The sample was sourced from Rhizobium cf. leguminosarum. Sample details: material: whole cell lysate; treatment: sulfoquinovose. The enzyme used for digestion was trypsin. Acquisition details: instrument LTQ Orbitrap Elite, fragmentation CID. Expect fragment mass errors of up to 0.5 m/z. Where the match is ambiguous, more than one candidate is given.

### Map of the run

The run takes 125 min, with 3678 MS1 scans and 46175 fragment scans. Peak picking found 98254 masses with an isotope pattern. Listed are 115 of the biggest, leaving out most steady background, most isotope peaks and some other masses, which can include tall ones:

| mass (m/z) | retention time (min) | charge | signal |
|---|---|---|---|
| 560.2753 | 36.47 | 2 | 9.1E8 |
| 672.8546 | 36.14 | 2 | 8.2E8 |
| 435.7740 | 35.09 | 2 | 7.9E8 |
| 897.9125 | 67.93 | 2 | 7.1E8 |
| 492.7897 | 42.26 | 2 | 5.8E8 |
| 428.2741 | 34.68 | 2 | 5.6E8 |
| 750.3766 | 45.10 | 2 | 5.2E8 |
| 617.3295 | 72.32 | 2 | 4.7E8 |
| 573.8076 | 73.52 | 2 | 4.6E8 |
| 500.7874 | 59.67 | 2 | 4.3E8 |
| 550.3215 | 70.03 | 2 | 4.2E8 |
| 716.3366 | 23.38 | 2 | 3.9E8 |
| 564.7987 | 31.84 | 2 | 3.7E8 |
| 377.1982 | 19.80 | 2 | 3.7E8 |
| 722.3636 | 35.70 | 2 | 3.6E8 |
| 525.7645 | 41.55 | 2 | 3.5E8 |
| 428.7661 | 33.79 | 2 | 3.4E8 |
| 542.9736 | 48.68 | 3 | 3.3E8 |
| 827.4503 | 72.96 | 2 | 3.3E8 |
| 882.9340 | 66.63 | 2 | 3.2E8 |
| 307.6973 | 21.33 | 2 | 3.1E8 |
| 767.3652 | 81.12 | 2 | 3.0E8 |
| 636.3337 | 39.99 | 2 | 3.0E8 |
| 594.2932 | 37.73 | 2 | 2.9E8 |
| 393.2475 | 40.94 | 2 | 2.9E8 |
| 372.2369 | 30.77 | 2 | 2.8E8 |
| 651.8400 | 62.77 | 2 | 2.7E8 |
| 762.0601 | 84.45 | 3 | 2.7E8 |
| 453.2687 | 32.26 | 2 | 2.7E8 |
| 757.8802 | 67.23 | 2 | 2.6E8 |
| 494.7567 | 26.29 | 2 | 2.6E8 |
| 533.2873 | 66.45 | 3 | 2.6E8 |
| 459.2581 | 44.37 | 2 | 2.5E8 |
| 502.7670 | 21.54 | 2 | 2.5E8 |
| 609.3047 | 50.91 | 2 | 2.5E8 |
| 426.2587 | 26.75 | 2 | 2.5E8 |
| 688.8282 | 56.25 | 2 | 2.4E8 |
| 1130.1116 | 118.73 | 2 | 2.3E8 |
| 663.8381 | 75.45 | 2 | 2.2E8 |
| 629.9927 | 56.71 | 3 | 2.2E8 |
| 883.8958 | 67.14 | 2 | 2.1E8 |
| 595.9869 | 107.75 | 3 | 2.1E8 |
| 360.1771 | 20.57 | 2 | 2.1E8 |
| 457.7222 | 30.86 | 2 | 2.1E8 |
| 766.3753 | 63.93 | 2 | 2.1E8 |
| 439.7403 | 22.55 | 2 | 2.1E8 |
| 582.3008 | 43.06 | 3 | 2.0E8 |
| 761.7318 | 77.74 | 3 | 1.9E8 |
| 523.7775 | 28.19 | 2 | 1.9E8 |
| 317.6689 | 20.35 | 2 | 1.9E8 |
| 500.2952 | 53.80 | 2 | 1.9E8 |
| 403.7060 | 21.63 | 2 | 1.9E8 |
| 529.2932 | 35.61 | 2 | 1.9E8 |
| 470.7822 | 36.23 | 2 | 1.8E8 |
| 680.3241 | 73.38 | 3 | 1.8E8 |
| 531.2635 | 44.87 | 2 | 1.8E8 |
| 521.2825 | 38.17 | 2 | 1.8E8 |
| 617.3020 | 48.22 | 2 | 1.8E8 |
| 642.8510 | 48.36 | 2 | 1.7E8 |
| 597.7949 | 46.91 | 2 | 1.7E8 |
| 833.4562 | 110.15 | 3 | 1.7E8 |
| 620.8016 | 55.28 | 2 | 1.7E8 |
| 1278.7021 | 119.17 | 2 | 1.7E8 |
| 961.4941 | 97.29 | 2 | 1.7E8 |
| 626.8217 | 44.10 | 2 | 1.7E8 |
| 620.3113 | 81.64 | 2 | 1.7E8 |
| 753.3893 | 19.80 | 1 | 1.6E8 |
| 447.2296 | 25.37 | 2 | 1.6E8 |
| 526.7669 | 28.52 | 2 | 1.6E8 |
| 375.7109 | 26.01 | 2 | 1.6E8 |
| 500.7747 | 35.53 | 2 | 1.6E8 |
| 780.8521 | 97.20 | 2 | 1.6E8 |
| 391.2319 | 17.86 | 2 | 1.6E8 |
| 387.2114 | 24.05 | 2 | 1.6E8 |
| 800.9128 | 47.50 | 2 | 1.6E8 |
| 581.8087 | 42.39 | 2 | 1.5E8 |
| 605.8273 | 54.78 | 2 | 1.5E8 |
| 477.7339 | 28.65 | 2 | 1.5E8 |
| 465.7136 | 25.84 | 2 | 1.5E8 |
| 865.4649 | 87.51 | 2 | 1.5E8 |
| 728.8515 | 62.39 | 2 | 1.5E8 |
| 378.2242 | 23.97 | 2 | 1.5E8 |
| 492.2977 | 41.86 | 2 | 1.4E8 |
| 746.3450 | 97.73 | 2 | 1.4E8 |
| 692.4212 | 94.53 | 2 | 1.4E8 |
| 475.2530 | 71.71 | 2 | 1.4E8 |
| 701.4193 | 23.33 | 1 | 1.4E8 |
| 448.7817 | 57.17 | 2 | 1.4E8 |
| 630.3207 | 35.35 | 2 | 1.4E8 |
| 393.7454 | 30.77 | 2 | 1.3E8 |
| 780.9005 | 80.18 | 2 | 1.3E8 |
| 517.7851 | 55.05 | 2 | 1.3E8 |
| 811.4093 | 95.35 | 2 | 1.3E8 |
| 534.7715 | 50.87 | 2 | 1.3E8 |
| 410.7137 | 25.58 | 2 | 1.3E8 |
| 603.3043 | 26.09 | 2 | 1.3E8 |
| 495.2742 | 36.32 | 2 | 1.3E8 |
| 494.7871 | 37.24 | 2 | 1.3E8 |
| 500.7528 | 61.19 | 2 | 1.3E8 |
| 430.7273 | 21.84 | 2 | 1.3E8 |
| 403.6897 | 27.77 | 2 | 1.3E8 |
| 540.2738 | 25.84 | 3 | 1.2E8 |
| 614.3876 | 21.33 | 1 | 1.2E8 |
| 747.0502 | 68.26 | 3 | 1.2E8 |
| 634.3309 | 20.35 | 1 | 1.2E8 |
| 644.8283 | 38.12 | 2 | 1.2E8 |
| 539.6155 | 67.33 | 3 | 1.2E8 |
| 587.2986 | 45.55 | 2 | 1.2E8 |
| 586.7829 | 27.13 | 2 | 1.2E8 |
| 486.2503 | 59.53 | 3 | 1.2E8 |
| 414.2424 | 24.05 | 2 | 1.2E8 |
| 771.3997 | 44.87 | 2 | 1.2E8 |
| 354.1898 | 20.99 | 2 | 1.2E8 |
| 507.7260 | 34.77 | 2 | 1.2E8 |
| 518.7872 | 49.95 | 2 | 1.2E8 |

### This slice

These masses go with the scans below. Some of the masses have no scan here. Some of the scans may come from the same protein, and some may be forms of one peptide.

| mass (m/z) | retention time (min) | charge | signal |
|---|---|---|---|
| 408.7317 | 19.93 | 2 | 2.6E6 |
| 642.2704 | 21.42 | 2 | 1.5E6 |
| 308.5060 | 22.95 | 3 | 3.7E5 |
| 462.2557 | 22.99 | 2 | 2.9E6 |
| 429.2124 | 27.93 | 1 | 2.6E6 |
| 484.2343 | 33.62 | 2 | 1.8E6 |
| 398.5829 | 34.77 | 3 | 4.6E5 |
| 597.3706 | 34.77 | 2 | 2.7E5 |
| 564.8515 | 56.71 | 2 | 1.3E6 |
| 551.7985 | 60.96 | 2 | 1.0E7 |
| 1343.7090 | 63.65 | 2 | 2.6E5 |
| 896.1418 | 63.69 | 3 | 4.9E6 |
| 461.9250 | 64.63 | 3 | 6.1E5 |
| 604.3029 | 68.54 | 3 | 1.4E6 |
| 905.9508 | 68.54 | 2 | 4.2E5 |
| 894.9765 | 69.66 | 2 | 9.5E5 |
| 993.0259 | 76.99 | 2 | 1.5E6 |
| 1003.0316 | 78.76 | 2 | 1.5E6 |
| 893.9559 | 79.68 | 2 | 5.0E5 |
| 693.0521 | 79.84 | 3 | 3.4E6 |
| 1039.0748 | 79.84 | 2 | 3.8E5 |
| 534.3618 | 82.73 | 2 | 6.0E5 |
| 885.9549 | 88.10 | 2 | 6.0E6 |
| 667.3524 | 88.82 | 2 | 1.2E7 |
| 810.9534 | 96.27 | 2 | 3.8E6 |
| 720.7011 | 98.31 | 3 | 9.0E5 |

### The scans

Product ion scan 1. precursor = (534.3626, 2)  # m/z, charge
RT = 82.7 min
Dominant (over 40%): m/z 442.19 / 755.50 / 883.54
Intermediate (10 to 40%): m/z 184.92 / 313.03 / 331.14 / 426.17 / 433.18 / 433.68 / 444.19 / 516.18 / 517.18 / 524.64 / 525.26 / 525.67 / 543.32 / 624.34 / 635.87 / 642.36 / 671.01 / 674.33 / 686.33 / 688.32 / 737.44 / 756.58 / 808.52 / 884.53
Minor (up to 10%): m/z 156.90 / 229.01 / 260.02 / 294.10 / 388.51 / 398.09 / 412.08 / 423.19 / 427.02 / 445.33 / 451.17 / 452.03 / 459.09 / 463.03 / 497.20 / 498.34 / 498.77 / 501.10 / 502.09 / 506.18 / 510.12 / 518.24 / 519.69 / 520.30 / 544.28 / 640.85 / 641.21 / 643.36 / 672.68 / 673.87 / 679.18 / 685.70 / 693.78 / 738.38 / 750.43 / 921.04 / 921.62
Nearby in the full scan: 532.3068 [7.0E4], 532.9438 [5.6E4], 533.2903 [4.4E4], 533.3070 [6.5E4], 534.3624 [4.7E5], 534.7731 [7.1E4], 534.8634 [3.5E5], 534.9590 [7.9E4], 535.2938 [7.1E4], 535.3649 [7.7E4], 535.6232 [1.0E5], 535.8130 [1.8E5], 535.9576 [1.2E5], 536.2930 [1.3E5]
Interpreted peaks: 184.92 -> b2+ | 260.02 -> y2+ | 313.03 -> b3+ | 331.14 -> y3+ | 426.17 -> b4+ | 427.02 -> b4+ isotope | 442.19 -> y8++ | 444.19 -> y4+ | 445.33 -> y4+ isotope | 498.77 -> y9++ | 543.32 -> y5+ | 544.28 -> y5+ isotope | 624.34 -> b6+ | 642.36 -> y6+ | 643.36 -> y6+ isotope | 737.44 -> b7+ | 755.50 -> y7+ | 756.58 -> y7+ isotope | 808.52 -> b8+ | 883.54 -> y8+ | 884.53 -> y8+ isotope | 921.62 -> b9+
Proposed peptide: AIQIVVLALK
Confidence in the match: confident, 99%
From: 4-hydroxy-3-methylbut-2-enyl diphosphate reductase (ispH, B5ZSV9, Rhizobium leguminosarum)

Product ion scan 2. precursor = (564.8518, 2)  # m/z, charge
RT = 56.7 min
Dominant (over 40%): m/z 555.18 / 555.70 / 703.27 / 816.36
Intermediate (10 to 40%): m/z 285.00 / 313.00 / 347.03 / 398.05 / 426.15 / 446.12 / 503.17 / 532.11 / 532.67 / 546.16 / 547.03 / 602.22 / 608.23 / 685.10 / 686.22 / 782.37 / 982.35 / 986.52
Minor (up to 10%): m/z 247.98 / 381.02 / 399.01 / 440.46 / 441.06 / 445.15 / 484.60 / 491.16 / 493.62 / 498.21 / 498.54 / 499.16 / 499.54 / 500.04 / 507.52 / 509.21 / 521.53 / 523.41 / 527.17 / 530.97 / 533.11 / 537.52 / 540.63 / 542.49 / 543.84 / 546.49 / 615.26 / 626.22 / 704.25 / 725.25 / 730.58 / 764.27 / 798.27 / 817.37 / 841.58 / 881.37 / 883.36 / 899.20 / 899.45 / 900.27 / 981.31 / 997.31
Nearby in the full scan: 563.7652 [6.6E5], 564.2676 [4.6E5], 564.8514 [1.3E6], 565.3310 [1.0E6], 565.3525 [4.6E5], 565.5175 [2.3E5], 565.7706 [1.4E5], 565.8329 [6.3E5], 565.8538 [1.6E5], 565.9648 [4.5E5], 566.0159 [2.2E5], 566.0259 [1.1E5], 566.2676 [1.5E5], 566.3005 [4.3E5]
Interpreted peaks: 247.98 -> y2+ | 285.00 -> a4+ | 313.00 -> b4+ | 347.03 -> y3+ | 398.05 -> a5+ | 426.15 -> b5+ | 446.12 -> y4+ | 493.62 -> y10++ | 499.16 -> a6+ | 503.17 -> y5+ | 509.21 -> b6-H2O+ | 527.17 -> b6+ | 555.70 -> parent-H2O++ | 602.22 -> y6+ | 608.23 -> b7-H2O+ | 626.22 -> b7+ | 686.22 -> y7-NH3+ | 703.27 -> y7+ | 704.25 -> y7+ isotope | 764.27 -> b9-H2O+ | 782.37 -> b9+ | 798.27 -> y8-H2O+ | 816.36 -> y8+ | 817.37 -> y8+ isotope | 881.37 -> b10+ | 982.35 -> b11+ | 986.52 -> y10+
Proposed peptide: AAGILTVGVVTK
Confidence in the match: confident, 99%
From: Cell division protein FtsZ (ftsZ, A0A4V2ILK1, Rhizobium leguminosarum)

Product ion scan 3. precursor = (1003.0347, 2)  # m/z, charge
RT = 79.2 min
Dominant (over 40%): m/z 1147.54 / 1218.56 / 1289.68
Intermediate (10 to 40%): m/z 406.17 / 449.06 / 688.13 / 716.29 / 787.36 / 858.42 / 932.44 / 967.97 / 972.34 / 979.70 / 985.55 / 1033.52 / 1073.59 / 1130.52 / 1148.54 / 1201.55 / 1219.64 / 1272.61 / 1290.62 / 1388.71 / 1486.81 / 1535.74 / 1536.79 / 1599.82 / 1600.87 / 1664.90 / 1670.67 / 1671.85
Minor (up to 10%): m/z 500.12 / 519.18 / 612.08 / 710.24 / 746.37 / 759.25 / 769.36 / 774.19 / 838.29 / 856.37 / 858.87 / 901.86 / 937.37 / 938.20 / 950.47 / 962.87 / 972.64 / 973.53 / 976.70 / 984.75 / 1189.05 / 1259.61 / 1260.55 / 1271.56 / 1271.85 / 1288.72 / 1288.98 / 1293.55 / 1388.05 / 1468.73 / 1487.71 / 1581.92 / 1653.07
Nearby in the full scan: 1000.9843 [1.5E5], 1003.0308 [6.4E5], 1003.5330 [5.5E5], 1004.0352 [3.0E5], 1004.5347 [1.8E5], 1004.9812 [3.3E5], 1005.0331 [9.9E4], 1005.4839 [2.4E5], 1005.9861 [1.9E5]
Interpreted peaks: 406.17 -> y4+ | 519.18 -> y5+ | 716.29 -> b7+ | 746.37 -> y7+ | 769.36 -> b8-H2O+ | 787.36 -> b8+ | 858.42 -> b9+ | 901.86 -> y18-H2O++ | 932.44 -> y9+ | 972.34 -> b10+ | 1033.52 -> y10+ | 1073.59 -> b11+ | 1130.52 -> y11-NH3+ | 1147.54 -> y11+ | 1148.54 -> y11+ isotope | 1201.55 -> y12-NH3+ | 1218.56 -> y12+ | 1219.64 -> y12+ isotope | 1259.61 -> b13+ | 1260.55 -> b13+ isotope | 1271.56 -> y13-H2O+ | 1272.61 -> y13-NH3+ | 1289.68 -> y13+ | 1290.62 -> y13+ isotope | 1388.71 -> y14+ | 1468.73 -> b15-H2O+ | 1486.81 -> b15+ | 1487.71 -> b15+ isotope | 1535.74 -> y15+ | 1536.79 -> y15+ isotope | 1581.92 -> b16-H2O+ | 1599.82 -> b16+ | 1600.87 -> b16+ isotope | 1664.90 -> y16+ | 1670.67 -> b17+ | 1671.85 -> b17+ isotope
Proposed peptide: LAGVEFVAANTDAQVLATSK
Confidence in the match: confident, 99%
From: Cell division protein FtsZ (ftsZ, A0A4V2ILK1, Rhizobium leguminosarum)

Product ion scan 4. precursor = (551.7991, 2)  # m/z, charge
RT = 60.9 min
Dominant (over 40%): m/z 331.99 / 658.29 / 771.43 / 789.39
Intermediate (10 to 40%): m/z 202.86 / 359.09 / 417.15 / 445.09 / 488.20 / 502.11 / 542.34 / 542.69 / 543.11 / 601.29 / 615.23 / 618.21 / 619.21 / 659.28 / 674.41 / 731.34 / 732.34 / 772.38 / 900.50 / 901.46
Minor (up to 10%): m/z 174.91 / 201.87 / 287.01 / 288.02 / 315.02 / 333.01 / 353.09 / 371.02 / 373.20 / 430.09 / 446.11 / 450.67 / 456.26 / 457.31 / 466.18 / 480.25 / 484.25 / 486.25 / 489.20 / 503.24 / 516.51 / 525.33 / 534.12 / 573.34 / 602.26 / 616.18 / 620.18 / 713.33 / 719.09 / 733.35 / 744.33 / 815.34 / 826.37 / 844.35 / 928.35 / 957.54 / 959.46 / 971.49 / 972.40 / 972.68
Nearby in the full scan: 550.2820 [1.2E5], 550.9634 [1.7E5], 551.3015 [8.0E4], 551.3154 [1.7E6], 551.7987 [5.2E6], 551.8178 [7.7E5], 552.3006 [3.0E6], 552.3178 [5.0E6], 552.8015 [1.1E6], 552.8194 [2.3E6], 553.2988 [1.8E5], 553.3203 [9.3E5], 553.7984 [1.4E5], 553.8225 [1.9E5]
Interpreted peaks: 202.86 -> b2+ | 315.02 -> b3-NH3+ | 331.99 -> b3+ | 359.09 -> y3+ | 417.15 -> a4+ | 445.09 -> b4+ | 446.11 -> b4+ isotope | 450.67 -> y8++ | 486.25 -> y9++ | 488.20 -> y4+ | 489.20 -> y4+ isotope | 502.11 -> b5+ | 503.24 -> b5+ isotope | 542.69 -> parent-H2O++ | 601.29 -> y5+ | 602.26 -> y5+ isotope | 615.23 -> b6+ | 616.18 -> b6+ isotope | 658.29 -> y6+ | 659.28 -> y6+ isotope | 744.33 -> b7+ | 771.43 -> y7+ | 772.38 -> y7+ isotope | 815.34 -> b8+ | 900.50 -> y8+ | 901.46 -> y8+ isotope | 928.35 -> b9+ | 971.49 -> y9+ | 972.40 -> y9+ isotope
Proposed peptide: MAEIGIEALR
Confidence in the match: confident, 99%
From: Cell division protein FtsZ (ftsZ, A0A4V2ILK1, Rhizobium leguminosarum)

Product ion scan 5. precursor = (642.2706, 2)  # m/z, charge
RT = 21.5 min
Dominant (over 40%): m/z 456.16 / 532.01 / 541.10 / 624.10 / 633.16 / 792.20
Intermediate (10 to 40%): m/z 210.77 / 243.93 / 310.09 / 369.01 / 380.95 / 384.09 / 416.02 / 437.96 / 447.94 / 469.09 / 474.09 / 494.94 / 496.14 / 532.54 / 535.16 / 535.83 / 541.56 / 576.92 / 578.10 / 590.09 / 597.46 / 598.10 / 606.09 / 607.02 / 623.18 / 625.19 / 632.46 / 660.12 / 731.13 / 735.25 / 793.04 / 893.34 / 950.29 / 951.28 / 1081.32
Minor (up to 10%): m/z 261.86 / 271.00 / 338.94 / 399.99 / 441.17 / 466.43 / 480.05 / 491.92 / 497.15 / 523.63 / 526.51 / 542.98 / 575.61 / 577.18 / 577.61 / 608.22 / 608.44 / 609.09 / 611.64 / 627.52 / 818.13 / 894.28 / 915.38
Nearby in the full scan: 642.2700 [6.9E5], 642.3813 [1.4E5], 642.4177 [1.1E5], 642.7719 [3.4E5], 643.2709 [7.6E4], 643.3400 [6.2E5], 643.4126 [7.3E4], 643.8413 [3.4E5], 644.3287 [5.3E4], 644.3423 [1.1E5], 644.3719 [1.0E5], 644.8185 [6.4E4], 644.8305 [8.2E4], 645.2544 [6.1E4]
Interpreted peaks: 474.09 -> b5-H2O+ | 491.92 -> b5+ | 535.16 -> y5+ | 541.10 -> y11++ | 606.09 -> y6+ | 633.16 -> parent-H2O++ | 660.12 -> b7-H2O+ | 731.13 -> b8-H2O+ | 735.25 -> y7+ | 792.20 -> y8+ | 793.04 -> y8+ isotope | 818.13 -> b9-H2O+ | 893.34 -> y9+ | 894.28 -> y9+ isotope | 950.29 -> y10+ | 951.28 -> y10+ isotope | 1081.32 -> y11+
Proposed peptide: AMMGTGEASGESR
Confidence in the match: confident, 99%
From: Cell division protein FtsZ (ftsZ, A0A4V2ILK1, Rhizobium leguminosarum)

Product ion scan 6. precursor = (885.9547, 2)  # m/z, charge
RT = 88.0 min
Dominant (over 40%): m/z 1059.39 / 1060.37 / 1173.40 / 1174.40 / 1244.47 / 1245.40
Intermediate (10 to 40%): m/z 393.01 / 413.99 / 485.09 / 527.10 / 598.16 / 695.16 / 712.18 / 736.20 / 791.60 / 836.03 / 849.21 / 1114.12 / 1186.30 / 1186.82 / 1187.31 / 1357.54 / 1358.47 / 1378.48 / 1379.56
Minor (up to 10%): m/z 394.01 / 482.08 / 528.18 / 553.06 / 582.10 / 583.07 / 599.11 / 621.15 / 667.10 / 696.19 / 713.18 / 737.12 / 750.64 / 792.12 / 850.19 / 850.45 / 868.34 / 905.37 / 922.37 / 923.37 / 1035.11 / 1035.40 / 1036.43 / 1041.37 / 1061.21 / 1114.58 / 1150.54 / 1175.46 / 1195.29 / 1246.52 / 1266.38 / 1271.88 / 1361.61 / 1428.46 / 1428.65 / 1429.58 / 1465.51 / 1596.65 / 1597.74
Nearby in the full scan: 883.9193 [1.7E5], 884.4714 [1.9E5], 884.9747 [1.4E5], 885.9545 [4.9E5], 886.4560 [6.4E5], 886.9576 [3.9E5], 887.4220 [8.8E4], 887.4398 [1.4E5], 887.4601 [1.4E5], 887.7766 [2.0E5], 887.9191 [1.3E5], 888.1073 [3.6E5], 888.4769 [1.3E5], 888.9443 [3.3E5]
Interpreted peaks: 393.01 -> y3+ | 394.01 -> y3+ isotope | 413.99 -> b5+ | 527.10 -> b6+ | 528.18 -> b6+ isotope | 598.16 -> b7+ | 599.11 -> b7+ isotope | 621.15 -> y5+ | 695.16 -> b8-NH3+ | 696.19 -> b8-NH3+ isotope | 712.18 -> b8+ | 713.18 -> b8+ isotope | 736.20 -> y6+ | 737.12 -> y6+ isotope | 792.12 -> b9-NH3+ | 849.21 -> y7+ | 850.19 -> y7+ isotope | 905.37 -> b10-NH3+ | 922.37 -> b10+ | 1035.40 -> b11+ | 1036.43 -> b11+ isotope | 1041.37 -> y9-H2O+ | 1059.39 -> y9+ | 1060.37 -> y9+ isotope | 1150.54 -> b12+ | 1173.40 -> y10+ | 1174.40 -> y10+ isotope | 1244.47 -> y11+ | 1245.40 -> y11+ isotope | 1357.54 -> y12+ | 1358.47 -> y12+ isotope | 1361.61 -> b14-NH3+ | 1378.48 -> b14+ | 1379.56 -> b14+ isotope | 1428.65 -> y13+ | 1429.58 -> y13+ isotope | 1465.51 -> b15+ | 1596.65 -> b16+
Proposed peptide: AAEAAIANPLLDDISMR
Confidence in the match: confident, 99%
From: Cell division protein FtsZ (ftsZ, A0A4V2ILK1, Rhizobium leguminosarum)

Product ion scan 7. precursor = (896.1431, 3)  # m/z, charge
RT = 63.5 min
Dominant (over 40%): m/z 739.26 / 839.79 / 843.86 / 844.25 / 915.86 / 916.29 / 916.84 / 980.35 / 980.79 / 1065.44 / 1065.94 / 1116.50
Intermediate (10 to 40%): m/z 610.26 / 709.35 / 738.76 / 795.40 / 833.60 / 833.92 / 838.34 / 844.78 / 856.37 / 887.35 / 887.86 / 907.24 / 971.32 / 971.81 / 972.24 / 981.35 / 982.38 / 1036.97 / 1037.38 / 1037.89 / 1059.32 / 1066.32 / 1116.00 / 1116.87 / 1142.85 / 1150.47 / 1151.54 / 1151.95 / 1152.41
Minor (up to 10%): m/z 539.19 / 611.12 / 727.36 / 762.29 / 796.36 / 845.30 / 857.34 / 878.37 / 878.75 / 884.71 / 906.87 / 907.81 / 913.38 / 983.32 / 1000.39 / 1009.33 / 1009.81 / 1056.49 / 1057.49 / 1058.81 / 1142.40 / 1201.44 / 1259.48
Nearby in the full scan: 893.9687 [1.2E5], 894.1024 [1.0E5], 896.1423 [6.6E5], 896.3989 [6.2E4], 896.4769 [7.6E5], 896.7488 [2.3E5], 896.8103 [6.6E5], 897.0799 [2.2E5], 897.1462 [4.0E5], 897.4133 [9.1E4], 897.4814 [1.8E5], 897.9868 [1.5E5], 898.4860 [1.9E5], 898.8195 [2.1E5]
Interpreted peaks: 539.19 -> b6-H2O+ | 709.35 -> b8-H2O+ | 727.36 -> b8+ | 739.26 -> y14++ | 843.86 -> y16++ | 856.37 -> b9+ | 887.35 -> y17++ | 913.38 -> b10+ | 915.86 -> y18++ | 980.35 -> y19++ | 1000.39 -> b11+ | 1036.97 -> y20++ | 1065.94 -> y21++ | 1116.50 -> y22++ | 1150.47 -> y10+ | 1151.54 -> y23++ | 1201.44 -> y24++
Proposed peptide: VSVVATGLEGSPLPASAPHAAEQIQTR
Confidence in the match: confident, 99%
From: Cell division protein FtsZ (ftsZ, A0A4V2ILK1, Rhizobium leguminosarum)

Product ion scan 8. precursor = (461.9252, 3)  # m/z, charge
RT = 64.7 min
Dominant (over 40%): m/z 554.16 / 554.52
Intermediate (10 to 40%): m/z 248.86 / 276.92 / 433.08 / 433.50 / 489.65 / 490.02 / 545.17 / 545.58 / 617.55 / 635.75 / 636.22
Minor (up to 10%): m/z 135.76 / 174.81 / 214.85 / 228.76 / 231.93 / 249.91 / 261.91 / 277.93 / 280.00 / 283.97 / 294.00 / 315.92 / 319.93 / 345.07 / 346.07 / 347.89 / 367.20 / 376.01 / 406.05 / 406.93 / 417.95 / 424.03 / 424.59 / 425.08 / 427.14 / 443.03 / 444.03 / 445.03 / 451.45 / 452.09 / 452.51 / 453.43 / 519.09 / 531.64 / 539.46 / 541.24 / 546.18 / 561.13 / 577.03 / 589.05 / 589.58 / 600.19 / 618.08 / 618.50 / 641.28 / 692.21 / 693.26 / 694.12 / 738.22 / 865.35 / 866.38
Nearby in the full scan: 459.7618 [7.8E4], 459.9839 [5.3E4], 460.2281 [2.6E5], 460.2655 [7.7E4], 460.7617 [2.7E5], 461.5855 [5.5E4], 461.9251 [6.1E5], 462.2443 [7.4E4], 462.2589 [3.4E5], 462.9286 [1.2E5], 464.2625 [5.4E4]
Interpreted peaks: 248.86 -> a2+ | 276.92 -> b2+ | 406.05 -> b3+ | 433.08 -> y7++ | 489.65 -> y8++ | 545.58 -> y9-H2O++ | 554.16 -> y9++ | 635.75 -> y10++ | 865.35 -> y7+ | 866.38 -> y7+ isotope
Proposed peptide: IYEIPETLLHR
Confidence in the match: tentative, 50%
Other possibilities: LYEIPETLLHR [tentative, 50%]
From: Transglycosylase (B5P46_17920, A0A4V1P1F3, Rhizobium leguminosarum)

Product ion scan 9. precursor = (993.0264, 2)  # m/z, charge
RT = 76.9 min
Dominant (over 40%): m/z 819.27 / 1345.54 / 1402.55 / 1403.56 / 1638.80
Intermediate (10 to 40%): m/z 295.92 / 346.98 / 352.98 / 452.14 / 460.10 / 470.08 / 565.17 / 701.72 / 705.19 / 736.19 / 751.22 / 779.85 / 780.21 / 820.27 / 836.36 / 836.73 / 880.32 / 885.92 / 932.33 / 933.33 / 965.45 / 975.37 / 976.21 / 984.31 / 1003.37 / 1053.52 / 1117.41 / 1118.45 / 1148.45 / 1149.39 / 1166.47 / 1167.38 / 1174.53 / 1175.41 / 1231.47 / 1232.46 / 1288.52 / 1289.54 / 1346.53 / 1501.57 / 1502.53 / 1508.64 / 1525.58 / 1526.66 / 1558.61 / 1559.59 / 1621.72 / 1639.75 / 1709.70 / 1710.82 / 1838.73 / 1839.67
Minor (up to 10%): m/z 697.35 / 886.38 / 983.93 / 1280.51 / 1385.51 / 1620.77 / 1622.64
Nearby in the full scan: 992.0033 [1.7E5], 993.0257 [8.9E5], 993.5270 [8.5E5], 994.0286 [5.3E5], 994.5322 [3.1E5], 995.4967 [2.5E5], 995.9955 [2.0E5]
Interpreted peaks: 346.98 -> y3+ | 460.10 -> y4+ | 565.17 -> b6-H2O+ | 697.35 -> b8+ | 701.72 -> y15++ | 705.19 -> y6+ | 751.22 -> y16++ | 779.85 -> y17++ | 819.27 -> y7+ | 820.27 -> y7+ isotope | 836.36 -> y18++ | 885.92 -> y19++ | 932.33 -> y8+ | 933.33 -> y8+ isotope | 965.45 -> b12-NH3+ | 983.93 -> parent-H2O++ | 1003.37 -> y9+ | 1053.52 -> b13+ | 1117.41 -> y10+ | 1118.45 -> y10+ isotope | 1148.45 -> b14-H2O+ | 1166.47 -> b14+ | 1167.38 -> b14+ isotope | 1174.53 -> y11+ | 1175.41 -> y11+ isotope | 1231.47 -> y12+ | 1232.46 -> y12+ isotope | 1280.51 -> b15+ | 1288.52 -> y13+ | 1289.54 -> y13+ isotope | 1345.54 -> y14+ | 1346.53 -> y14+ isotope | 1385.51 -> y15-NH3+ | 1402.55 -> y15+ | 1403.56 -> y15+ isotope | 1501.57 -> y16+ | 1502.53 -> y16+ isotope | 1508.64 -> b17-NH3+ | 1525.58 -> b17+ | 1526.66 -> b17+ isotope | 1558.61 -> y17+ | 1559.59 -> y17+ isotope | 1620.77 -> b18-H2O+ | 1621.72 -> b18-NH3+ | 1622.64 -> b18-NH3+ isotope | 1638.80 -> b18+ | 1639.75 -> b18+ isotope | 1709.70 -> b19+ | 1710.82 -> b19+ isotope | 1838.73 -> b20+ | 1839.67 -> b20+ isotope
Proposed peptide: ITVIGVGGGGGNAINNMIAEK
Confidence in the match: confident, 99%
From: Cell division protein FtsZ (ftsZ, A0A4V2ILK1, Rhizobium leguminosarum)

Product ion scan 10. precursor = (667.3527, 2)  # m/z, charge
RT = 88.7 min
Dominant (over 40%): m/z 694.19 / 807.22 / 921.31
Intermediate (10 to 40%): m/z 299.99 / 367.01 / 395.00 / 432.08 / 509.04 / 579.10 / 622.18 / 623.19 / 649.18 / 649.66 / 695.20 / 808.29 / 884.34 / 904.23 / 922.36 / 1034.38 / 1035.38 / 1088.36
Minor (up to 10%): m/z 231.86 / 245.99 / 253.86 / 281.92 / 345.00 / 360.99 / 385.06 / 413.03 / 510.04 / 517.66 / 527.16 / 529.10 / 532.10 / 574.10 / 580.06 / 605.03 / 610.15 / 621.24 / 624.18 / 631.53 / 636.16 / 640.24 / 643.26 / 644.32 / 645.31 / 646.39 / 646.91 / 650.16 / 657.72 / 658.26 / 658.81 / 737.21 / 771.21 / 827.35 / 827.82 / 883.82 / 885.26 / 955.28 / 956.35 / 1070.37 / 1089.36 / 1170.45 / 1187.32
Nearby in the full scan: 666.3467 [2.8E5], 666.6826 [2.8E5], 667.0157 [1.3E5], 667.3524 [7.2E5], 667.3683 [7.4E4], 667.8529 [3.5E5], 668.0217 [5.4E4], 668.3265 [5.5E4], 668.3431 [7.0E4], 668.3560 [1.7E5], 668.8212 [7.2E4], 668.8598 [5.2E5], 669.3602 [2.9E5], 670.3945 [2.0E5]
Interpreted peaks: 245.99 -> y2+ | 281.92 -> b3-H2O+ | 299.99 -> b3+ | 360.99 -> y3+ | 385.06 -> a4+ | 395.00 -> b4-H2O+ | 413.03 -> b4+ | 432.08 -> y4+ | 509.04 -> b5-H2O+ | 517.66 -> y9++ | 527.16 -> b5+ | 579.10 -> y5+ | 580.06 -> y5+ isotope | 622.18 -> b6-H2O+ | 640.24 -> b6+ | 658.26 -> parent-H2O++ | 694.19 -> y6+ | 695.20 -> y6+ isotope | 737.21 -> b7-H2O+ | 807.22 -> y7+ | 808.29 -> y7+ isotope | 884.34 -> b8-H2O+ | 904.23 -> y8-NH3+ | 921.31 -> y8+ | 922.36 -> y8+ isotope | 955.28 -> b9-H2O+ | 1034.38 -> y9+ | 1035.38 -> y9+ isotope | 1070.37 -> b10-H2O+ | 1088.36 -> b10+ | 1089.36 -> b10+ isotope | 1170.45 -> b11-NH3+
Proposed peptide: EGLINLDFADVK
Confidence in the match: confident, 99%
From: Cell division protein FtsZ (ftsZ, A0A4V2ILK1, Rhizobium leguminosarum)

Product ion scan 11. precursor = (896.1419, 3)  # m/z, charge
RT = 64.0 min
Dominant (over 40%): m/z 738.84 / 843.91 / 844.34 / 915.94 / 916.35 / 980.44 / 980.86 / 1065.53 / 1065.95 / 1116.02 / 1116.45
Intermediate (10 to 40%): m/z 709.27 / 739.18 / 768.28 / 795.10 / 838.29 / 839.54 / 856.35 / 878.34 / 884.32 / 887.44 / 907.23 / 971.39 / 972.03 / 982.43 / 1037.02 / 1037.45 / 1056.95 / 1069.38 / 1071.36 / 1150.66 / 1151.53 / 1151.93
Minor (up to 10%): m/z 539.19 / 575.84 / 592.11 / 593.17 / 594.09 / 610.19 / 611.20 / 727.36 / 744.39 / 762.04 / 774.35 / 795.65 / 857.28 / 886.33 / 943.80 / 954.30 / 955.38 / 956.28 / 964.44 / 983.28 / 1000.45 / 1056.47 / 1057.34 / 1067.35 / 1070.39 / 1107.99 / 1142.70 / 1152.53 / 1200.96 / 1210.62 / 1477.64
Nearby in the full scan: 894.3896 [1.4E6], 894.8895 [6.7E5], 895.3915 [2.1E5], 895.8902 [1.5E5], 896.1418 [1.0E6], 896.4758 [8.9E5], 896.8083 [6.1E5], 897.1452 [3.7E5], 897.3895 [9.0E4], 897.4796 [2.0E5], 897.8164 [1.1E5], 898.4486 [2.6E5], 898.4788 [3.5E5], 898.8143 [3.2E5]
The same precursor as scan 7. The peaks in common include that scan's y16++, y17++, y18++, y19++, y20++, y21++, y22++ and y23++.
Interpreted peaks: 539.19 -> b6-H2O+ | 575.84 -> y10++ | 592.11 -> y17+++ | 727.36 -> b8+ | 738.84 -> y14++ | 768.28 -> y23+++ | 774.35 -> y6+ | 843.91 -> y16++ | 856.35 -> b9+ | 857.28 -> b9+ isotope | 887.44 -> y17++ | 915.94 -> y18++ | 980.44 -> y19++ | 982.43 -> b11-H2O+ | 983.28 -> b11-H2O+ isotope | 1000.45 -> b11+ | 1037.02 -> y20++ | 1065.53 -> y21++ | 1116.02 -> y22++ | 1150.66 -> y10+ | 1151.53 -> y23++ | 1210.62 -> b13+
Proposed peptide: VSVVATGLEGSPLPASAPHAAEQIQTR
Confidence in the match: confident, 99%
From: Cell division protein FtsZ (ftsZ, A0A4V2ILK1, Rhizobium leguminosarum)

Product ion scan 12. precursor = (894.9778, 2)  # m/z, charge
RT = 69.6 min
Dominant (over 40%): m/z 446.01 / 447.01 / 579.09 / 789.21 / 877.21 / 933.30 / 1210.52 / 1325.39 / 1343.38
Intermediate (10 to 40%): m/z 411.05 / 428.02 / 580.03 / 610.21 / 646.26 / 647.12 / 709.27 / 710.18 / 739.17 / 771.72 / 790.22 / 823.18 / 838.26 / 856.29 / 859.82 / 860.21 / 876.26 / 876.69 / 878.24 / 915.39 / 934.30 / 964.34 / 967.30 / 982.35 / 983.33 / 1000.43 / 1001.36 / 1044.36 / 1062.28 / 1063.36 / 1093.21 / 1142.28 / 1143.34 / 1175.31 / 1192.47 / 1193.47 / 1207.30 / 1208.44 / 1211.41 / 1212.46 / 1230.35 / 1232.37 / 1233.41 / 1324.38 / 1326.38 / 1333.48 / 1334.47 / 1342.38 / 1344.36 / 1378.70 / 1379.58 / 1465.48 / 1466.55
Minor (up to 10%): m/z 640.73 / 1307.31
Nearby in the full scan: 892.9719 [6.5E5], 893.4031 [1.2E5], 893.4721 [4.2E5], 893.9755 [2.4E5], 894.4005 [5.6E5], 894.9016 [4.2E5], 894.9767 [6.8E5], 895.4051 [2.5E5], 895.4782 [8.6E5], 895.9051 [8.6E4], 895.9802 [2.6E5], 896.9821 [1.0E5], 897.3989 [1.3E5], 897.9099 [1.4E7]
Compared with scan 11, this peptide measures about 897.46 Da lighter. Shared peaks include scan 11's b9+, b11+ and b13+.
Interpreted peaks: 411.05 -> y4+ | 428.02 -> a5+ | 579.09 -> y6+ | 580.03 -> y6+ isotope | 709.27 -> b8-H2O+ | 789.21 -> y8+ | 790.22 -> y8+ isotope | 838.26 -> b9-H2O+ | 856.29 -> b9+ | 876.26 -> y9+ | 933.30 -> y10+ | 934.30 -> y10+ isotope | 982.35 -> b11-H2O+ | 1000.43 -> b11+ | 1001.36 -> b11+ isotope | 1044.36 -> y11-H2O+ | 1062.28 -> y11+ | 1175.31 -> y12+ | 1192.47 -> b13-H2O+ | 1210.52 -> b13+ | 1211.41 -> b13+ isotope | 1232.37 -> y13+ | 1233.41 -> y13+ isotope | 1333.48 -> y14+ | 1334.47 -> y14+ isotope | 1378.70 -> b15+ | 1379.58 -> b15+ isotope | 1465.48 -> b16+ | 1466.55 -> b16+ isotope
Proposed peptide: VSVVATGLEGSPLPASAPH
Confidence in the match: confident, 99%
From: Cell division protein FtsZ (ftsZ, A0A4V2ILK1, Rhizobium leguminosarum)

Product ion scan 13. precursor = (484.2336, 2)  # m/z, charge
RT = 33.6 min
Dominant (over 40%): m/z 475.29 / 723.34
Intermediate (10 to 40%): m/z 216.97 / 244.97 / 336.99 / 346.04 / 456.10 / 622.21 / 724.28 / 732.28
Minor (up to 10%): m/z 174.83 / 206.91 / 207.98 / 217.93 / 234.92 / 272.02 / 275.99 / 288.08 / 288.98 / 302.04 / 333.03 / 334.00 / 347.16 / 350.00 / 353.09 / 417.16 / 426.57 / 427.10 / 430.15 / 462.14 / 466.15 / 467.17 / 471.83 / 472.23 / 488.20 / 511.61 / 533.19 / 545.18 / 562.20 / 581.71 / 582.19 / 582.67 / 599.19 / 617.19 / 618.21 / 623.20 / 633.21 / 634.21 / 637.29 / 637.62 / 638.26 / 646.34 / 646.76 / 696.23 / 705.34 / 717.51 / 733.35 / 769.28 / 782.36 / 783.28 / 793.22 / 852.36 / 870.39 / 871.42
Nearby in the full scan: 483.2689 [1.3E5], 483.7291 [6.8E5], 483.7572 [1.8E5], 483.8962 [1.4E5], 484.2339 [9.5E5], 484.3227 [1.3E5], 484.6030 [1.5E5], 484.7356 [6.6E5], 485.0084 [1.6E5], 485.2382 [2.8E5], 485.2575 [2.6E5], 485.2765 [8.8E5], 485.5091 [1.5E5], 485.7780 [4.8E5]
Interpreted peaks: 216.97 -> a2+ | 244.97 -> b2+ | 272.02 -> y2-NH3+ | 346.04 -> y3+ or b3+ | 622.21 -> y5+ or b5+ | 705.34 -> y6-H2O+ | 723.34 -> y6+ | 724.28 -> y6+ isotope | 870.39 -> y7+ | 871.42 -> y7+ isotope
Proposed peptide: PFTFEGNR
Confidence in the match: confident, 99%
From: Cell division protein FtsZ (ftsZ, A0A4V2ILK1, Rhizobium leguminosarum)

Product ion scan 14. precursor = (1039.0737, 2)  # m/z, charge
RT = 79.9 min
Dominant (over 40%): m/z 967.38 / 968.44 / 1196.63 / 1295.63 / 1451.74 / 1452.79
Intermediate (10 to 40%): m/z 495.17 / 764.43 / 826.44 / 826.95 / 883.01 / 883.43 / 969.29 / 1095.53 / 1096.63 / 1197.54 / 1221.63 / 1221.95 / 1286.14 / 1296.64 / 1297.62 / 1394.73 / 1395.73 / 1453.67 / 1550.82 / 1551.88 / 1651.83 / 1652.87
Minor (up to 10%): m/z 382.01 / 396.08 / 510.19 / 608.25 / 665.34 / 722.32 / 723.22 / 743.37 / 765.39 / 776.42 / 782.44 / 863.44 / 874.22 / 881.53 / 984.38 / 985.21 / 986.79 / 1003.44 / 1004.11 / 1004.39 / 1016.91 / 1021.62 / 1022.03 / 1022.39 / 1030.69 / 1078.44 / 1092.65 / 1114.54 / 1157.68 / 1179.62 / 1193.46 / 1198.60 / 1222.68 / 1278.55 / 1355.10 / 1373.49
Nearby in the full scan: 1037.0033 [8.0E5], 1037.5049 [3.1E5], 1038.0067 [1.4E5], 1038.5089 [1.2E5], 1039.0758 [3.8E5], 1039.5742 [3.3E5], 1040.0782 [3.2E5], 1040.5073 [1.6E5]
Compared with scan 2, this peptide measures about 948.44 Da heavier. The peaks in common include scan 2's b9+ and b10+. Shifted by that mass: scan 2's y2+ to 1196.63 (y10+ here), y3+ to 1295.63 (y11+ here), y4+ to 1394.73 (y12+ here), y5+ to 1451.74 (y13+ here), y6+ to 1550.82 (y14+ here).
Interpreted peaks: 608.25 -> b7-H2O+ | 665.34 -> b8-H2O+ | 723.22 -> y6+ | 764.43 -> b9-H2O+ | 782.44 -> b9+ | 826.44 -> y15++ | 863.44 -> b10-H2O+ | 881.53 -> b10+ | 883.01 -> y16++ | 967.38 -> y8+ | 968.44 -> y8+ isotope | 1003.44 -> y19++ | 1078.44 -> y9-NH3+ | 1092.65 -> b12-H2O+ | 1095.53 -> y9+ | 1096.63 -> y9+ isotope | 1179.62 -> y10-NH3+ | 1196.63 -> y10+ | 1197.54 -> y10+ isotope | 1278.55 -> y11-NH3+ | 1295.63 -> y11+ | 1296.64 -> y11+ isotope | 1394.73 -> y12+ | 1451.74 -> y13+ | 1452.79 -> y13+ isotope | 1550.82 -> y14+ | 1551.88 -> y14+ isotope | 1651.83 -> y15+ | 1652.87 -> y15+ isotope
Proposed peptide: AAGILTVGVVTKPFTFEGNR
Confidence in the match: confident, 99%
From: Cell division protein FtsZ (ftsZ, A0A4V2ILK1, Rhizobium leguminosarum)

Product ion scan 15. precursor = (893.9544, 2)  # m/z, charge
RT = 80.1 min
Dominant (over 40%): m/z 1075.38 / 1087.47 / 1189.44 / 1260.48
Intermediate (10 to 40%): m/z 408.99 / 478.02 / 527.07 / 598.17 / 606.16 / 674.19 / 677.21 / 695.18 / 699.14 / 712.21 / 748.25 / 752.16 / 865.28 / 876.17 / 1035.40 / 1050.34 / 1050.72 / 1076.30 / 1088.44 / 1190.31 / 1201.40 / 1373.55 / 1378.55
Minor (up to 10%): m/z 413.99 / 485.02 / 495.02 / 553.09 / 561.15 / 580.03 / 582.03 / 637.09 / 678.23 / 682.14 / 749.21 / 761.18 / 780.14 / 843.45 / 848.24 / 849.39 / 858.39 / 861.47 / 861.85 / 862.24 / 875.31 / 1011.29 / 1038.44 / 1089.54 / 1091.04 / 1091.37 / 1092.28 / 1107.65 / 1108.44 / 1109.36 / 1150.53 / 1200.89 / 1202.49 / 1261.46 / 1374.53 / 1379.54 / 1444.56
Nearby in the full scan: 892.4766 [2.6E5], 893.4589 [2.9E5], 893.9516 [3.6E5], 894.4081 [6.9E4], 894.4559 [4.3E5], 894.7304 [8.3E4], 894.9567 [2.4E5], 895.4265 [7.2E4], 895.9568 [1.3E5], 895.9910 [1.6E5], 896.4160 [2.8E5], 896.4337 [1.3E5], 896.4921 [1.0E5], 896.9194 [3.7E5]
Compared with scan 6, the neutral mass is about 16.00 Da heavier. Recurring here: that scan's b5+, b6+, b7+, b8+, b11+, b12+ and b14+. Shifted by that mass: that scan's y3+ to 408.99, y5+ to 637.09, y6+ to 752.16, y7+ to 865.28, y9+ to 1075.38.
Interpreted peaks: 408.99 -> y3+ | 413.99 -> b5+ | 527.07 -> b6+ | 580.03 -> b7-H2O+ | 598.17 -> b7+ | 637.09 -> y5+ | 695.18 -> b8-NH3+ | 712.21 -> b8+ | 752.16 -> y6+ | 848.24 -> y7-NH3+ | 858.39 -> y16++ | 865.28 -> y7+ | 1035.40 -> b11+ | 1075.38 -> y9+ | 1076.30 -> y9+ isotope | 1150.53 -> b12+ | 1189.44 -> y10+ | 1190.31 -> y10+ isotope | 1260.48 -> y11+ | 1261.46 -> y11+ isotope | 1373.55 -> y12+ | 1374.53 -> y12+ isotope | 1378.55 -> b14+ | 1379.54 -> b14+ isotope | 1444.56 -> y13+
Proposed peptide: AAEAAIANPLLDDISM(+15.99)R
Confidence in the match: confident, 99%
From: Cell division protein FtsZ (ftsZ, A0A4V2ILK1, Rhizobium leguminosarum)

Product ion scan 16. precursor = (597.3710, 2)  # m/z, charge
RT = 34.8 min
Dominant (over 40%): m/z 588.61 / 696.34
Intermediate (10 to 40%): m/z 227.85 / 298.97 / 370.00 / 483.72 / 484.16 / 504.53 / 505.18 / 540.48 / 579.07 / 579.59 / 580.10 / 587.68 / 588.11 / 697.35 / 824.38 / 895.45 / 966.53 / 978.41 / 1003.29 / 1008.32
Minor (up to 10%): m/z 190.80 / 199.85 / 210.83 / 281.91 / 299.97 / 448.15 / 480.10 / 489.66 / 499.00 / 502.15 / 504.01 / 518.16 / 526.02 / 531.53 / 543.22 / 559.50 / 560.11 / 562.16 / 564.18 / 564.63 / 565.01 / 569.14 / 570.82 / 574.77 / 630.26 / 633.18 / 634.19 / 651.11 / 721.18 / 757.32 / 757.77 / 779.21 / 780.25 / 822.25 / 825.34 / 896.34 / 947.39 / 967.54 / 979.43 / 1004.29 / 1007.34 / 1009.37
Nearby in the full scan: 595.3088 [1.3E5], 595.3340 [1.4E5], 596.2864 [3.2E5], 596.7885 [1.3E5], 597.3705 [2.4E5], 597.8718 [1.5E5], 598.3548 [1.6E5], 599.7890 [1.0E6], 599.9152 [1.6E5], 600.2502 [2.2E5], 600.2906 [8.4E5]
Interpreted peaks: 199.85 -> a2+ | 210.83 -> b2-NH3+ | 227.85 -> b2+ | 281.91 -> b3-NH3+ | 298.97 -> b3+ | 370.00 -> b4+ | 448.15 -> y8++ | 480.10 -> b5-H2O+ | 483.72 -> y9++ | 502.15 -> y4+ | 540.48 -> y10++ | 588.61 -> parent-H2O++ | 696.34 -> y6+ | 697.35 -> y6+ isotope | 824.38 -> y7+ | 825.34 -> y7+ isotope | 895.45 -> y8+ | 896.34 -> y8+ isotope | 966.53 -> y9+ | 967.54 -> y9+ isotope
Proposed peptide: NIAAKPPLTIR
Confidence in the match: confident, 99%
From: 4-hydroxy-3-methylbut-2-enyl diphosphate reductase (ispH, B5ZSV9, Rhizobium leguminosarum)

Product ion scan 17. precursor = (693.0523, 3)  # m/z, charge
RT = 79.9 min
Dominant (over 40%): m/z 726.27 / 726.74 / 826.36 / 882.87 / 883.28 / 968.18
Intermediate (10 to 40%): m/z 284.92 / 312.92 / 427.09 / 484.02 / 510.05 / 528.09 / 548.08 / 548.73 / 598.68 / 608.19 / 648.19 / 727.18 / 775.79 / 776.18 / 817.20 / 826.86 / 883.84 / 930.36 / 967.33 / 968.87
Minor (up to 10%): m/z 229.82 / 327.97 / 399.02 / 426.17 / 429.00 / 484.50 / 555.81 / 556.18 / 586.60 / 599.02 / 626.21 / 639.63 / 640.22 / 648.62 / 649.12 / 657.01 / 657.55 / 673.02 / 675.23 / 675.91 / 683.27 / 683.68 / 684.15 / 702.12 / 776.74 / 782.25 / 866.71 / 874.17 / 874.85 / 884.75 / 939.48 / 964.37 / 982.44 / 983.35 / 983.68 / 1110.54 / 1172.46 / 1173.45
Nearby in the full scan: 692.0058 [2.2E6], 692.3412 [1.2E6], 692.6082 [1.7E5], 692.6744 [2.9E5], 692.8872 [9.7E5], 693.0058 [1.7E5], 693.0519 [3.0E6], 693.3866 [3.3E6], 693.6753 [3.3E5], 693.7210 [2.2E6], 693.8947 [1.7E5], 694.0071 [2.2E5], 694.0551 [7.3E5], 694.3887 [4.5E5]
The same neutral mass as scan 14, in a different charge state and at about the same time. Recurring here: that scan's y8+, y15++ and y16++.
Interpreted peaks: 426.17 -> b5+ | 555.81 -> b12++ | 598.68 -> y10++ | 626.21 -> b7+ | 648.19 -> y11++ | 683.27 -> b8+ | 726.27 -> y13++ | 775.79 -> y14++ | 826.36 -> y15++ | 866.71 -> b17++ | 874.17 -> y16-H2O++ | 883.28 -> y16++ | 939.48 -> y17++ | 967.33 -> y8+ | 968.18 -> y18++ | 982.44 -> b11+ | 1110.54 -> b12+
Proposed peptide: AAGILTVGVVTKPFTFEGNR
Confidence in the match: confident, 99%
From: Cell division protein FtsZ (ftsZ, A0A4V2ILK1, Rhizobium leguminosarum)

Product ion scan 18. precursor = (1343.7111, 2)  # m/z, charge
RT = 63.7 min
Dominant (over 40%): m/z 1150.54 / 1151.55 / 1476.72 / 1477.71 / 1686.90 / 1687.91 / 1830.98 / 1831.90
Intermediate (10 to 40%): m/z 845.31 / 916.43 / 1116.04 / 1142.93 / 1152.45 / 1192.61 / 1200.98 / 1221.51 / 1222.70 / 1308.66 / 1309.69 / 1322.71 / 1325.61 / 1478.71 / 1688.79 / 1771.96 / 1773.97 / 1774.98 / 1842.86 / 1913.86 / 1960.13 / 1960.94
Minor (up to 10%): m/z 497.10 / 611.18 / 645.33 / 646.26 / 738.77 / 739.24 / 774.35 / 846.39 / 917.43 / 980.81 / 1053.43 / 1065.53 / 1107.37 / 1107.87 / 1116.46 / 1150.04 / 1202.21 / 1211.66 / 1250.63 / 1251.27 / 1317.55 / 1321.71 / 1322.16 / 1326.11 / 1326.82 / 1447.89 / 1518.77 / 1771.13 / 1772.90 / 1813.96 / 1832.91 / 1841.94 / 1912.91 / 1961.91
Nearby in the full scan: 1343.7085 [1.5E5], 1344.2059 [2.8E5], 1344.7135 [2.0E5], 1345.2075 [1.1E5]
The same neutral mass as scan 7, at another charge and at about the same time. Recurring here: that scan's y10+, y14++, y21++, y22++ and y24++.
Interpreted peaks: 645.33 -> y5+ | 738.77 -> y14++ | 774.35 -> y6+ | 845.31 -> y7+ | 846.39 -> y7+ isotope | 916.43 -> y8+ | 917.43 -> y8+ isotope | 1053.43 -> y9+ | 1065.53 -> y21++ | 1116.04 -> y22++ | 1150.54 -> y10+ | 1151.55 -> y10+ isotope | 1192.61 -> b13-H2O+ | 1200.98 -> y24++ | 1221.51 -> y11+ | 1222.70 -> y11+ isotope | 1250.63 -> y25++ | 1308.66 -> y12+ | 1309.69 -> y12+ isotope | 1447.89 -> b16-H2O+ | 1476.72 -> y14+ | 1477.71 -> y14+ isotope | 1518.77 -> b17-H2O+ | 1686.90 -> y16+ | 1687.91 -> y16+ isotope | 1773.97 -> y17+ | 1774.98 -> y17+ isotope | 1830.98 -> y18+ | 1831.90 -> y18+ isotope | 1841.94 -> b20+ | 1912.91 -> b21+ | 1913.86 -> b21+ isotope | 1960.13 -> y19+ | 1960.94 -> y19+ isotope
Proposed peptide: VSVVATGLEGSPLPASAPHAAEQIQTR
Confidence in the match: confident, 99%
From: Cell division protein FtsZ (ftsZ, A0A4V2ILK1, Rhizobium leguminosarum)

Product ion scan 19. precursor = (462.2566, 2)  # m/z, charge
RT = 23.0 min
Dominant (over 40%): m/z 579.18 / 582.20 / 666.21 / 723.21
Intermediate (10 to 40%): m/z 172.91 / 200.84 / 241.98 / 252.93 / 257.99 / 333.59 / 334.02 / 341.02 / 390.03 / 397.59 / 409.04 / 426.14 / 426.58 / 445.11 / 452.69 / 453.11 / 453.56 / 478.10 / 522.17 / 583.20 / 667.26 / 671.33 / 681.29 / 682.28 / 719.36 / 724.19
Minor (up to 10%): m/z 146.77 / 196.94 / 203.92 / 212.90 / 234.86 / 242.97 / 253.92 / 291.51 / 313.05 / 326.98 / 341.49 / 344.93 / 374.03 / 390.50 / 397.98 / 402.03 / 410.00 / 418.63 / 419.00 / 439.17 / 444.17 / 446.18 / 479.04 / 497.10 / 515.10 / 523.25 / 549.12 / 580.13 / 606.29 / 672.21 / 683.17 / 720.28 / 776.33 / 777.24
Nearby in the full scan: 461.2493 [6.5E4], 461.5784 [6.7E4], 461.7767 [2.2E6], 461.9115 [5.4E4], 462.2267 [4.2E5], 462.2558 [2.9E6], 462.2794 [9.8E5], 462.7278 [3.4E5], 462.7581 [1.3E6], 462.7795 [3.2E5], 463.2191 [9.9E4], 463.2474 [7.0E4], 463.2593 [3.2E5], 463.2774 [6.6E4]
Interpreted peaks: 252.93 -> y2+ | 257.99 -> b3+ | 326.98 -> b4-H2O+ | 333.59 -> y6++ | 344.93 -> b4+ | 374.03 -> a5+ | 402.03 -> b5+ | 409.04 -> y3+ | 410.00 -> y3+ isotope | 418.63 -> y8++ | 453.11 -> parent-H2O++ | 497.10 -> b6-H2O+ | 515.10 -> b6+ | 522.17 -> y4+ | 523.25 -> y4+ isotope | 579.18 -> y5+ | 580.13 -> y5+ isotope | 666.21 -> y6+ | 667.26 -> y6+ isotope | 671.33 -> b7+ | 672.21 -> b7+ isotope
Proposed peptide: SGISGLRPH
Confidence in the match: confident, 99%
From: Cell division protein FtsZ (ftsZ, A0A4V2ILK1, Rhizobium leguminosarum)

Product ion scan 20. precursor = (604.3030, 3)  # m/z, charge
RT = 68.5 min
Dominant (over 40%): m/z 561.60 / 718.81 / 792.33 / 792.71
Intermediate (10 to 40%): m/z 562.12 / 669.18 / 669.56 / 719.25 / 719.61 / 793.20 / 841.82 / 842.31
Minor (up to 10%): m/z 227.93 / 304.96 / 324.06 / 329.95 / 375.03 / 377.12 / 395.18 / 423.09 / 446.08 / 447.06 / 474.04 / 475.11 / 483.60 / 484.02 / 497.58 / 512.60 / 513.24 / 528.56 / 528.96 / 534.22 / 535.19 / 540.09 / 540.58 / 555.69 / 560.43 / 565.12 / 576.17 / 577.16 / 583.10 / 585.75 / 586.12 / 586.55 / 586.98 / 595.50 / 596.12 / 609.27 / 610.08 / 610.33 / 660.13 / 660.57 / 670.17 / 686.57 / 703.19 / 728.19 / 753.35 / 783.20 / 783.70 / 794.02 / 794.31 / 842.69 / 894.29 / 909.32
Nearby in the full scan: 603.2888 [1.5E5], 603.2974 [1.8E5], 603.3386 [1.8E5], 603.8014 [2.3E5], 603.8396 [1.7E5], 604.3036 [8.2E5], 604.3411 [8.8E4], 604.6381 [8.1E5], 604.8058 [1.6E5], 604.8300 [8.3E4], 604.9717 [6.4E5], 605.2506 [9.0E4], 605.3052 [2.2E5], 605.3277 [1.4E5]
Interpreted peaks: 227.93 -> b3+ | 375.03 -> b4+ | 474.04 -> b5+ | 475.11 -> b5+ isotope | 561.60 -> y14+++ | 609.27 -> y5+ | 669.18 -> y11++ | 718.81 -> y12++ | 792.33 -> y13++ | 841.82 -> y14++
Proposed peptide: GAVFVEELDEIPAEHR
Confidence in the match: confident, 99%
From: 4-hydroxy-3-methylbut-2-enyl diphosphate reductase (ispH, B5ZSV9, Rhizobium leguminosarum)

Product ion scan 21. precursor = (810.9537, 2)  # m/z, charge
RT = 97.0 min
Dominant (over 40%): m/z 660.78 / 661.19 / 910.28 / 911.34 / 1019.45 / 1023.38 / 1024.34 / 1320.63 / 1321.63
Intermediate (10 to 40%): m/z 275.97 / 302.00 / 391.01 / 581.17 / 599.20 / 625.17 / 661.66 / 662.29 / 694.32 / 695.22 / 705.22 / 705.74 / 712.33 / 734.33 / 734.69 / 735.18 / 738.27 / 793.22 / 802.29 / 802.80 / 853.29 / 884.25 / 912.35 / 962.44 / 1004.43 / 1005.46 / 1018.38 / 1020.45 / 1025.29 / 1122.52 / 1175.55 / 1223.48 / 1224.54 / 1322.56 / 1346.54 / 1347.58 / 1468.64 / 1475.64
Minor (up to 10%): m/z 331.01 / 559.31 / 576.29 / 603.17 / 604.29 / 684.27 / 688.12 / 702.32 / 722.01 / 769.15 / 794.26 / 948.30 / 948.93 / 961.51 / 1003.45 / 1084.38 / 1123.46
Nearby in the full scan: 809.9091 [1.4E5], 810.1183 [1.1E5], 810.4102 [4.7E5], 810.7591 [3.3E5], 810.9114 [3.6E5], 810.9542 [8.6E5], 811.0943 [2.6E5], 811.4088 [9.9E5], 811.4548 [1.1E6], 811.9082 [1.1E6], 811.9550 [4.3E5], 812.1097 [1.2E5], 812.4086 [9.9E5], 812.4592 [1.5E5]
Interpreted peaks: 559.31 -> y10++ | 603.17 -> b6+ | 705.22 -> y13++ | 961.51 -> y8+ | 1018.38 -> y9+
Proposed peptide: VLYAGVGC(+57.02)ITDLIVK
Confidence in the match: fairly confident, 90%
From: Cell division protein FtsZ (ftsZ, A0A4V2ILK1, Rhizobium leguminosarum)

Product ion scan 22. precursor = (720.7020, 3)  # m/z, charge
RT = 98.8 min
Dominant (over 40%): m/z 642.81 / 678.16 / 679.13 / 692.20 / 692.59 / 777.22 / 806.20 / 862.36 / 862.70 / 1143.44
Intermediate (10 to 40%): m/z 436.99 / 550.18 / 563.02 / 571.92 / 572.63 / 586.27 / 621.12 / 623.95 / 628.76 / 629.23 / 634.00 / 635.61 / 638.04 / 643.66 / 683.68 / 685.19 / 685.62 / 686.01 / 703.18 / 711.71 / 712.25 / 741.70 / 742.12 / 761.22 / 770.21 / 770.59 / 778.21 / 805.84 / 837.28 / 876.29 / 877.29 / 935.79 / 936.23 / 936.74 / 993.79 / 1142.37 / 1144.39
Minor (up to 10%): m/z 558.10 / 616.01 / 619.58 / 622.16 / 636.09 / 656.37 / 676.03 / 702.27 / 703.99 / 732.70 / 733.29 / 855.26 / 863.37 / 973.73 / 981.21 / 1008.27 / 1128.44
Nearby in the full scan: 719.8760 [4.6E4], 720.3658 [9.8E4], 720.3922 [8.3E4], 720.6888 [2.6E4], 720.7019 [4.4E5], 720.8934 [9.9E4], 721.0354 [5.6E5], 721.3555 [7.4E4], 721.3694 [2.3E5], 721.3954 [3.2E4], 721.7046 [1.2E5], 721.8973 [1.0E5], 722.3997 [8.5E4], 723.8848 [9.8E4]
Interpreted peaks: 436.99 -> y3+ | 550.18 -> y4+ | 586.27 -> b10++ | 621.12 -> y5+ | 622.16 -> y5+ isotope | 642.81 -> b11++ | 678.16 -> y6+ | 679.13 -> y6+ isotope | 692.20 -> b12++ | 732.70 -> b13-H2O++ | 741.70 -> b13++ | 761.22 -> b14-H2O++ | 770.21 -> b14++ | 777.22 -> y7+ | 778.21 -> y7+ isotope | 806.20 -> b15++ | 862.70 -> b16++ | 876.29 -> y8+ | 877.29 -> y8+ isotope | 935.79 -> b17++ | 993.79 -> b18++
Proposed peptide: IRDEVQEDADIVVGAIFDR
Confidence in the match: confident, 99%
From: Cell division protein FtsZ (ftsZ, A0A4V2ILK1, Rhizobium leguminosarum)

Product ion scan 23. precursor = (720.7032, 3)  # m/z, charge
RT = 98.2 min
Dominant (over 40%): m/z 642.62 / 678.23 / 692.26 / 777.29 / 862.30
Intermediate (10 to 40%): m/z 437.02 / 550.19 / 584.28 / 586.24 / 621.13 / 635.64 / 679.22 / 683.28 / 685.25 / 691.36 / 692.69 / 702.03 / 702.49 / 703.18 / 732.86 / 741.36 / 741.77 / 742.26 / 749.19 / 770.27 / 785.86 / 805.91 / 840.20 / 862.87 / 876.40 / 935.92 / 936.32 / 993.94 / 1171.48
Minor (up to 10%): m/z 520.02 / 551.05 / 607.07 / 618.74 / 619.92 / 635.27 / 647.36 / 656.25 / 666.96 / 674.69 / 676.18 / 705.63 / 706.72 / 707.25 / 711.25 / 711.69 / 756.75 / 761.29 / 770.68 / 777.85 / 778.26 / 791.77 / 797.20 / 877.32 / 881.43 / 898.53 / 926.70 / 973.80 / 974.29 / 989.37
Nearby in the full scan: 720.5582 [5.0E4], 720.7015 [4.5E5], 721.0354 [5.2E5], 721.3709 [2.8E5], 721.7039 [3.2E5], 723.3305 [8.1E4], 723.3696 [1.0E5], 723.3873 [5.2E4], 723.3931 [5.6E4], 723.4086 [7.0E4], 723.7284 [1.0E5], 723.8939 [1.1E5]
Same precursor as scan 22. Shared peaks include scan 22's b16++, b17++, y3+, y4+, y5+, y6+, y7+ and y8+.
Interpreted peaks: 437.02 -> y3+ | 550.19 -> y4+ | 551.05 -> y4+ isotope | 586.24 -> b10++ | 621.13 -> y5+ | 642.62 -> b11++ | 678.23 -> y6+ | 679.22 -> y6+ isotope | 683.28 -> b12-H2O++ or y18+++ | 692.26 -> b12++ | 732.86 -> b13-H2O++ | 741.36 -> b6+ | 741.77 -> b13++ | 761.29 -> b14-H2O++ | 770.27 -> b14++ | 777.29 -> y7+ | 805.91 -> b15++ | 862.30 -> b16++ | 876.40 -> y8+ | 877.32 -> y8+ isotope | 935.92 -> b17++ | 989.37 -> y9+ | 1171.48 -> b10+
Proposed peptide: IRDEVQEDADIVVGAIFDR
Confidence in the match: confident, 99%
From: Cell division protein FtsZ (ftsZ, A0A4V2ILK1, Rhizobium leguminosarum)

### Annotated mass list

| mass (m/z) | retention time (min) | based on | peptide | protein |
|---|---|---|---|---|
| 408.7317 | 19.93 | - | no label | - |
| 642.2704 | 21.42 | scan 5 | AMMGTGEASGESR | ftsZ |
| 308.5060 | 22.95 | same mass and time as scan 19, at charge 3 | SGISGLRPH | ftsZ |
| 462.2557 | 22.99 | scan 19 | SGISGLRPH | ftsZ |
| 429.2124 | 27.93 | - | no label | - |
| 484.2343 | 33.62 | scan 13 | PFTFEGNR | ftsZ |
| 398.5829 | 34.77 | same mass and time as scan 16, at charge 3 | NIAAKPPLTIR | ispH |
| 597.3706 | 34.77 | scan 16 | NIAAKPPLTIR | ispH |
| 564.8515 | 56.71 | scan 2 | AAGILTVGVVTK | ftsZ |
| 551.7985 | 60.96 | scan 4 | MAEIGIEALR | ftsZ |
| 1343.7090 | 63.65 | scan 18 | VSVVATGLEGSPLPASAPHAAEQIQTR | ftsZ |
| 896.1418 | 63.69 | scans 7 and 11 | VSVVATGLEGSPLPASAPHAAEQIQTR | ftsZ |
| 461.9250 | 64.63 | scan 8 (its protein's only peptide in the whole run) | IYEIPETLLHR (I or L uncertain) | Transglycosylase (A0A4V1P1F3) (rests on one peptide) |
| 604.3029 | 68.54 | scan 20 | GAVFVEELDEIPAEHR | ispH |
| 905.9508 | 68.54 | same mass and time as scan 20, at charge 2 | GAVFVEELDEIPAEHR | ispH |
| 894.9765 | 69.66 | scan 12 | VSVVATGLEGSPLPASAPH | ftsZ |
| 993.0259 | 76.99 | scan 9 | ITVIGVGGGGGNAINNMIAEK | ftsZ |
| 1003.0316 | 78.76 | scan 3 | LAGVEFVAANTDAQVLATSK | ftsZ |
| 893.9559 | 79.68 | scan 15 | AAEAAIANPLLDDISM(+15.99)R | ftsZ |
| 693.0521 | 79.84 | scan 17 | AAGILTVGVVTKPFTFEGNR | ftsZ |
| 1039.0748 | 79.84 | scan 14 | AAGILTVGVVTKPFTFEGNR | ftsZ |
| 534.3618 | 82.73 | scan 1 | AIQIVVLALK | ispH |
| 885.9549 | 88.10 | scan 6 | AAEAAIANPLLDDISMR | ftsZ |
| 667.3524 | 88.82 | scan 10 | EGLINLDFADVK | ftsZ |
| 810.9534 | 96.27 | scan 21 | VLYAGVGC(+57.02)ITDLIVK | ftsZ |
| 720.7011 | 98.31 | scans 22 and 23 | IRDEVQEDADIVVGAIFDR | ftsZ |

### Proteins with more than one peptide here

- Scans 1, 16 and 20: 3 peptides of 4-hydroxy-3-methylbut-2-enyl diphosphate reductase (ispH, B5ZSV9, Rhizobium leguminosarum). These scans cover residues 2-12, 26-35 and 61-76 of its 333 residues.
- Scans 2, 3, 4, 5, 6, 7, 9, 10, 11, 12, 13, 14, 15, 17, 18, 19, 21, 22 and 23: 14 peptides of Cell division protein FtsZ (ftsZ, A0A4V2ILK1, Rhizobium leguminosarum). These scans cover residues 6-55, 124-143, 147-156, 190-216, 225-237, 241-257, 284-302 and 310-336 of its 339 residues.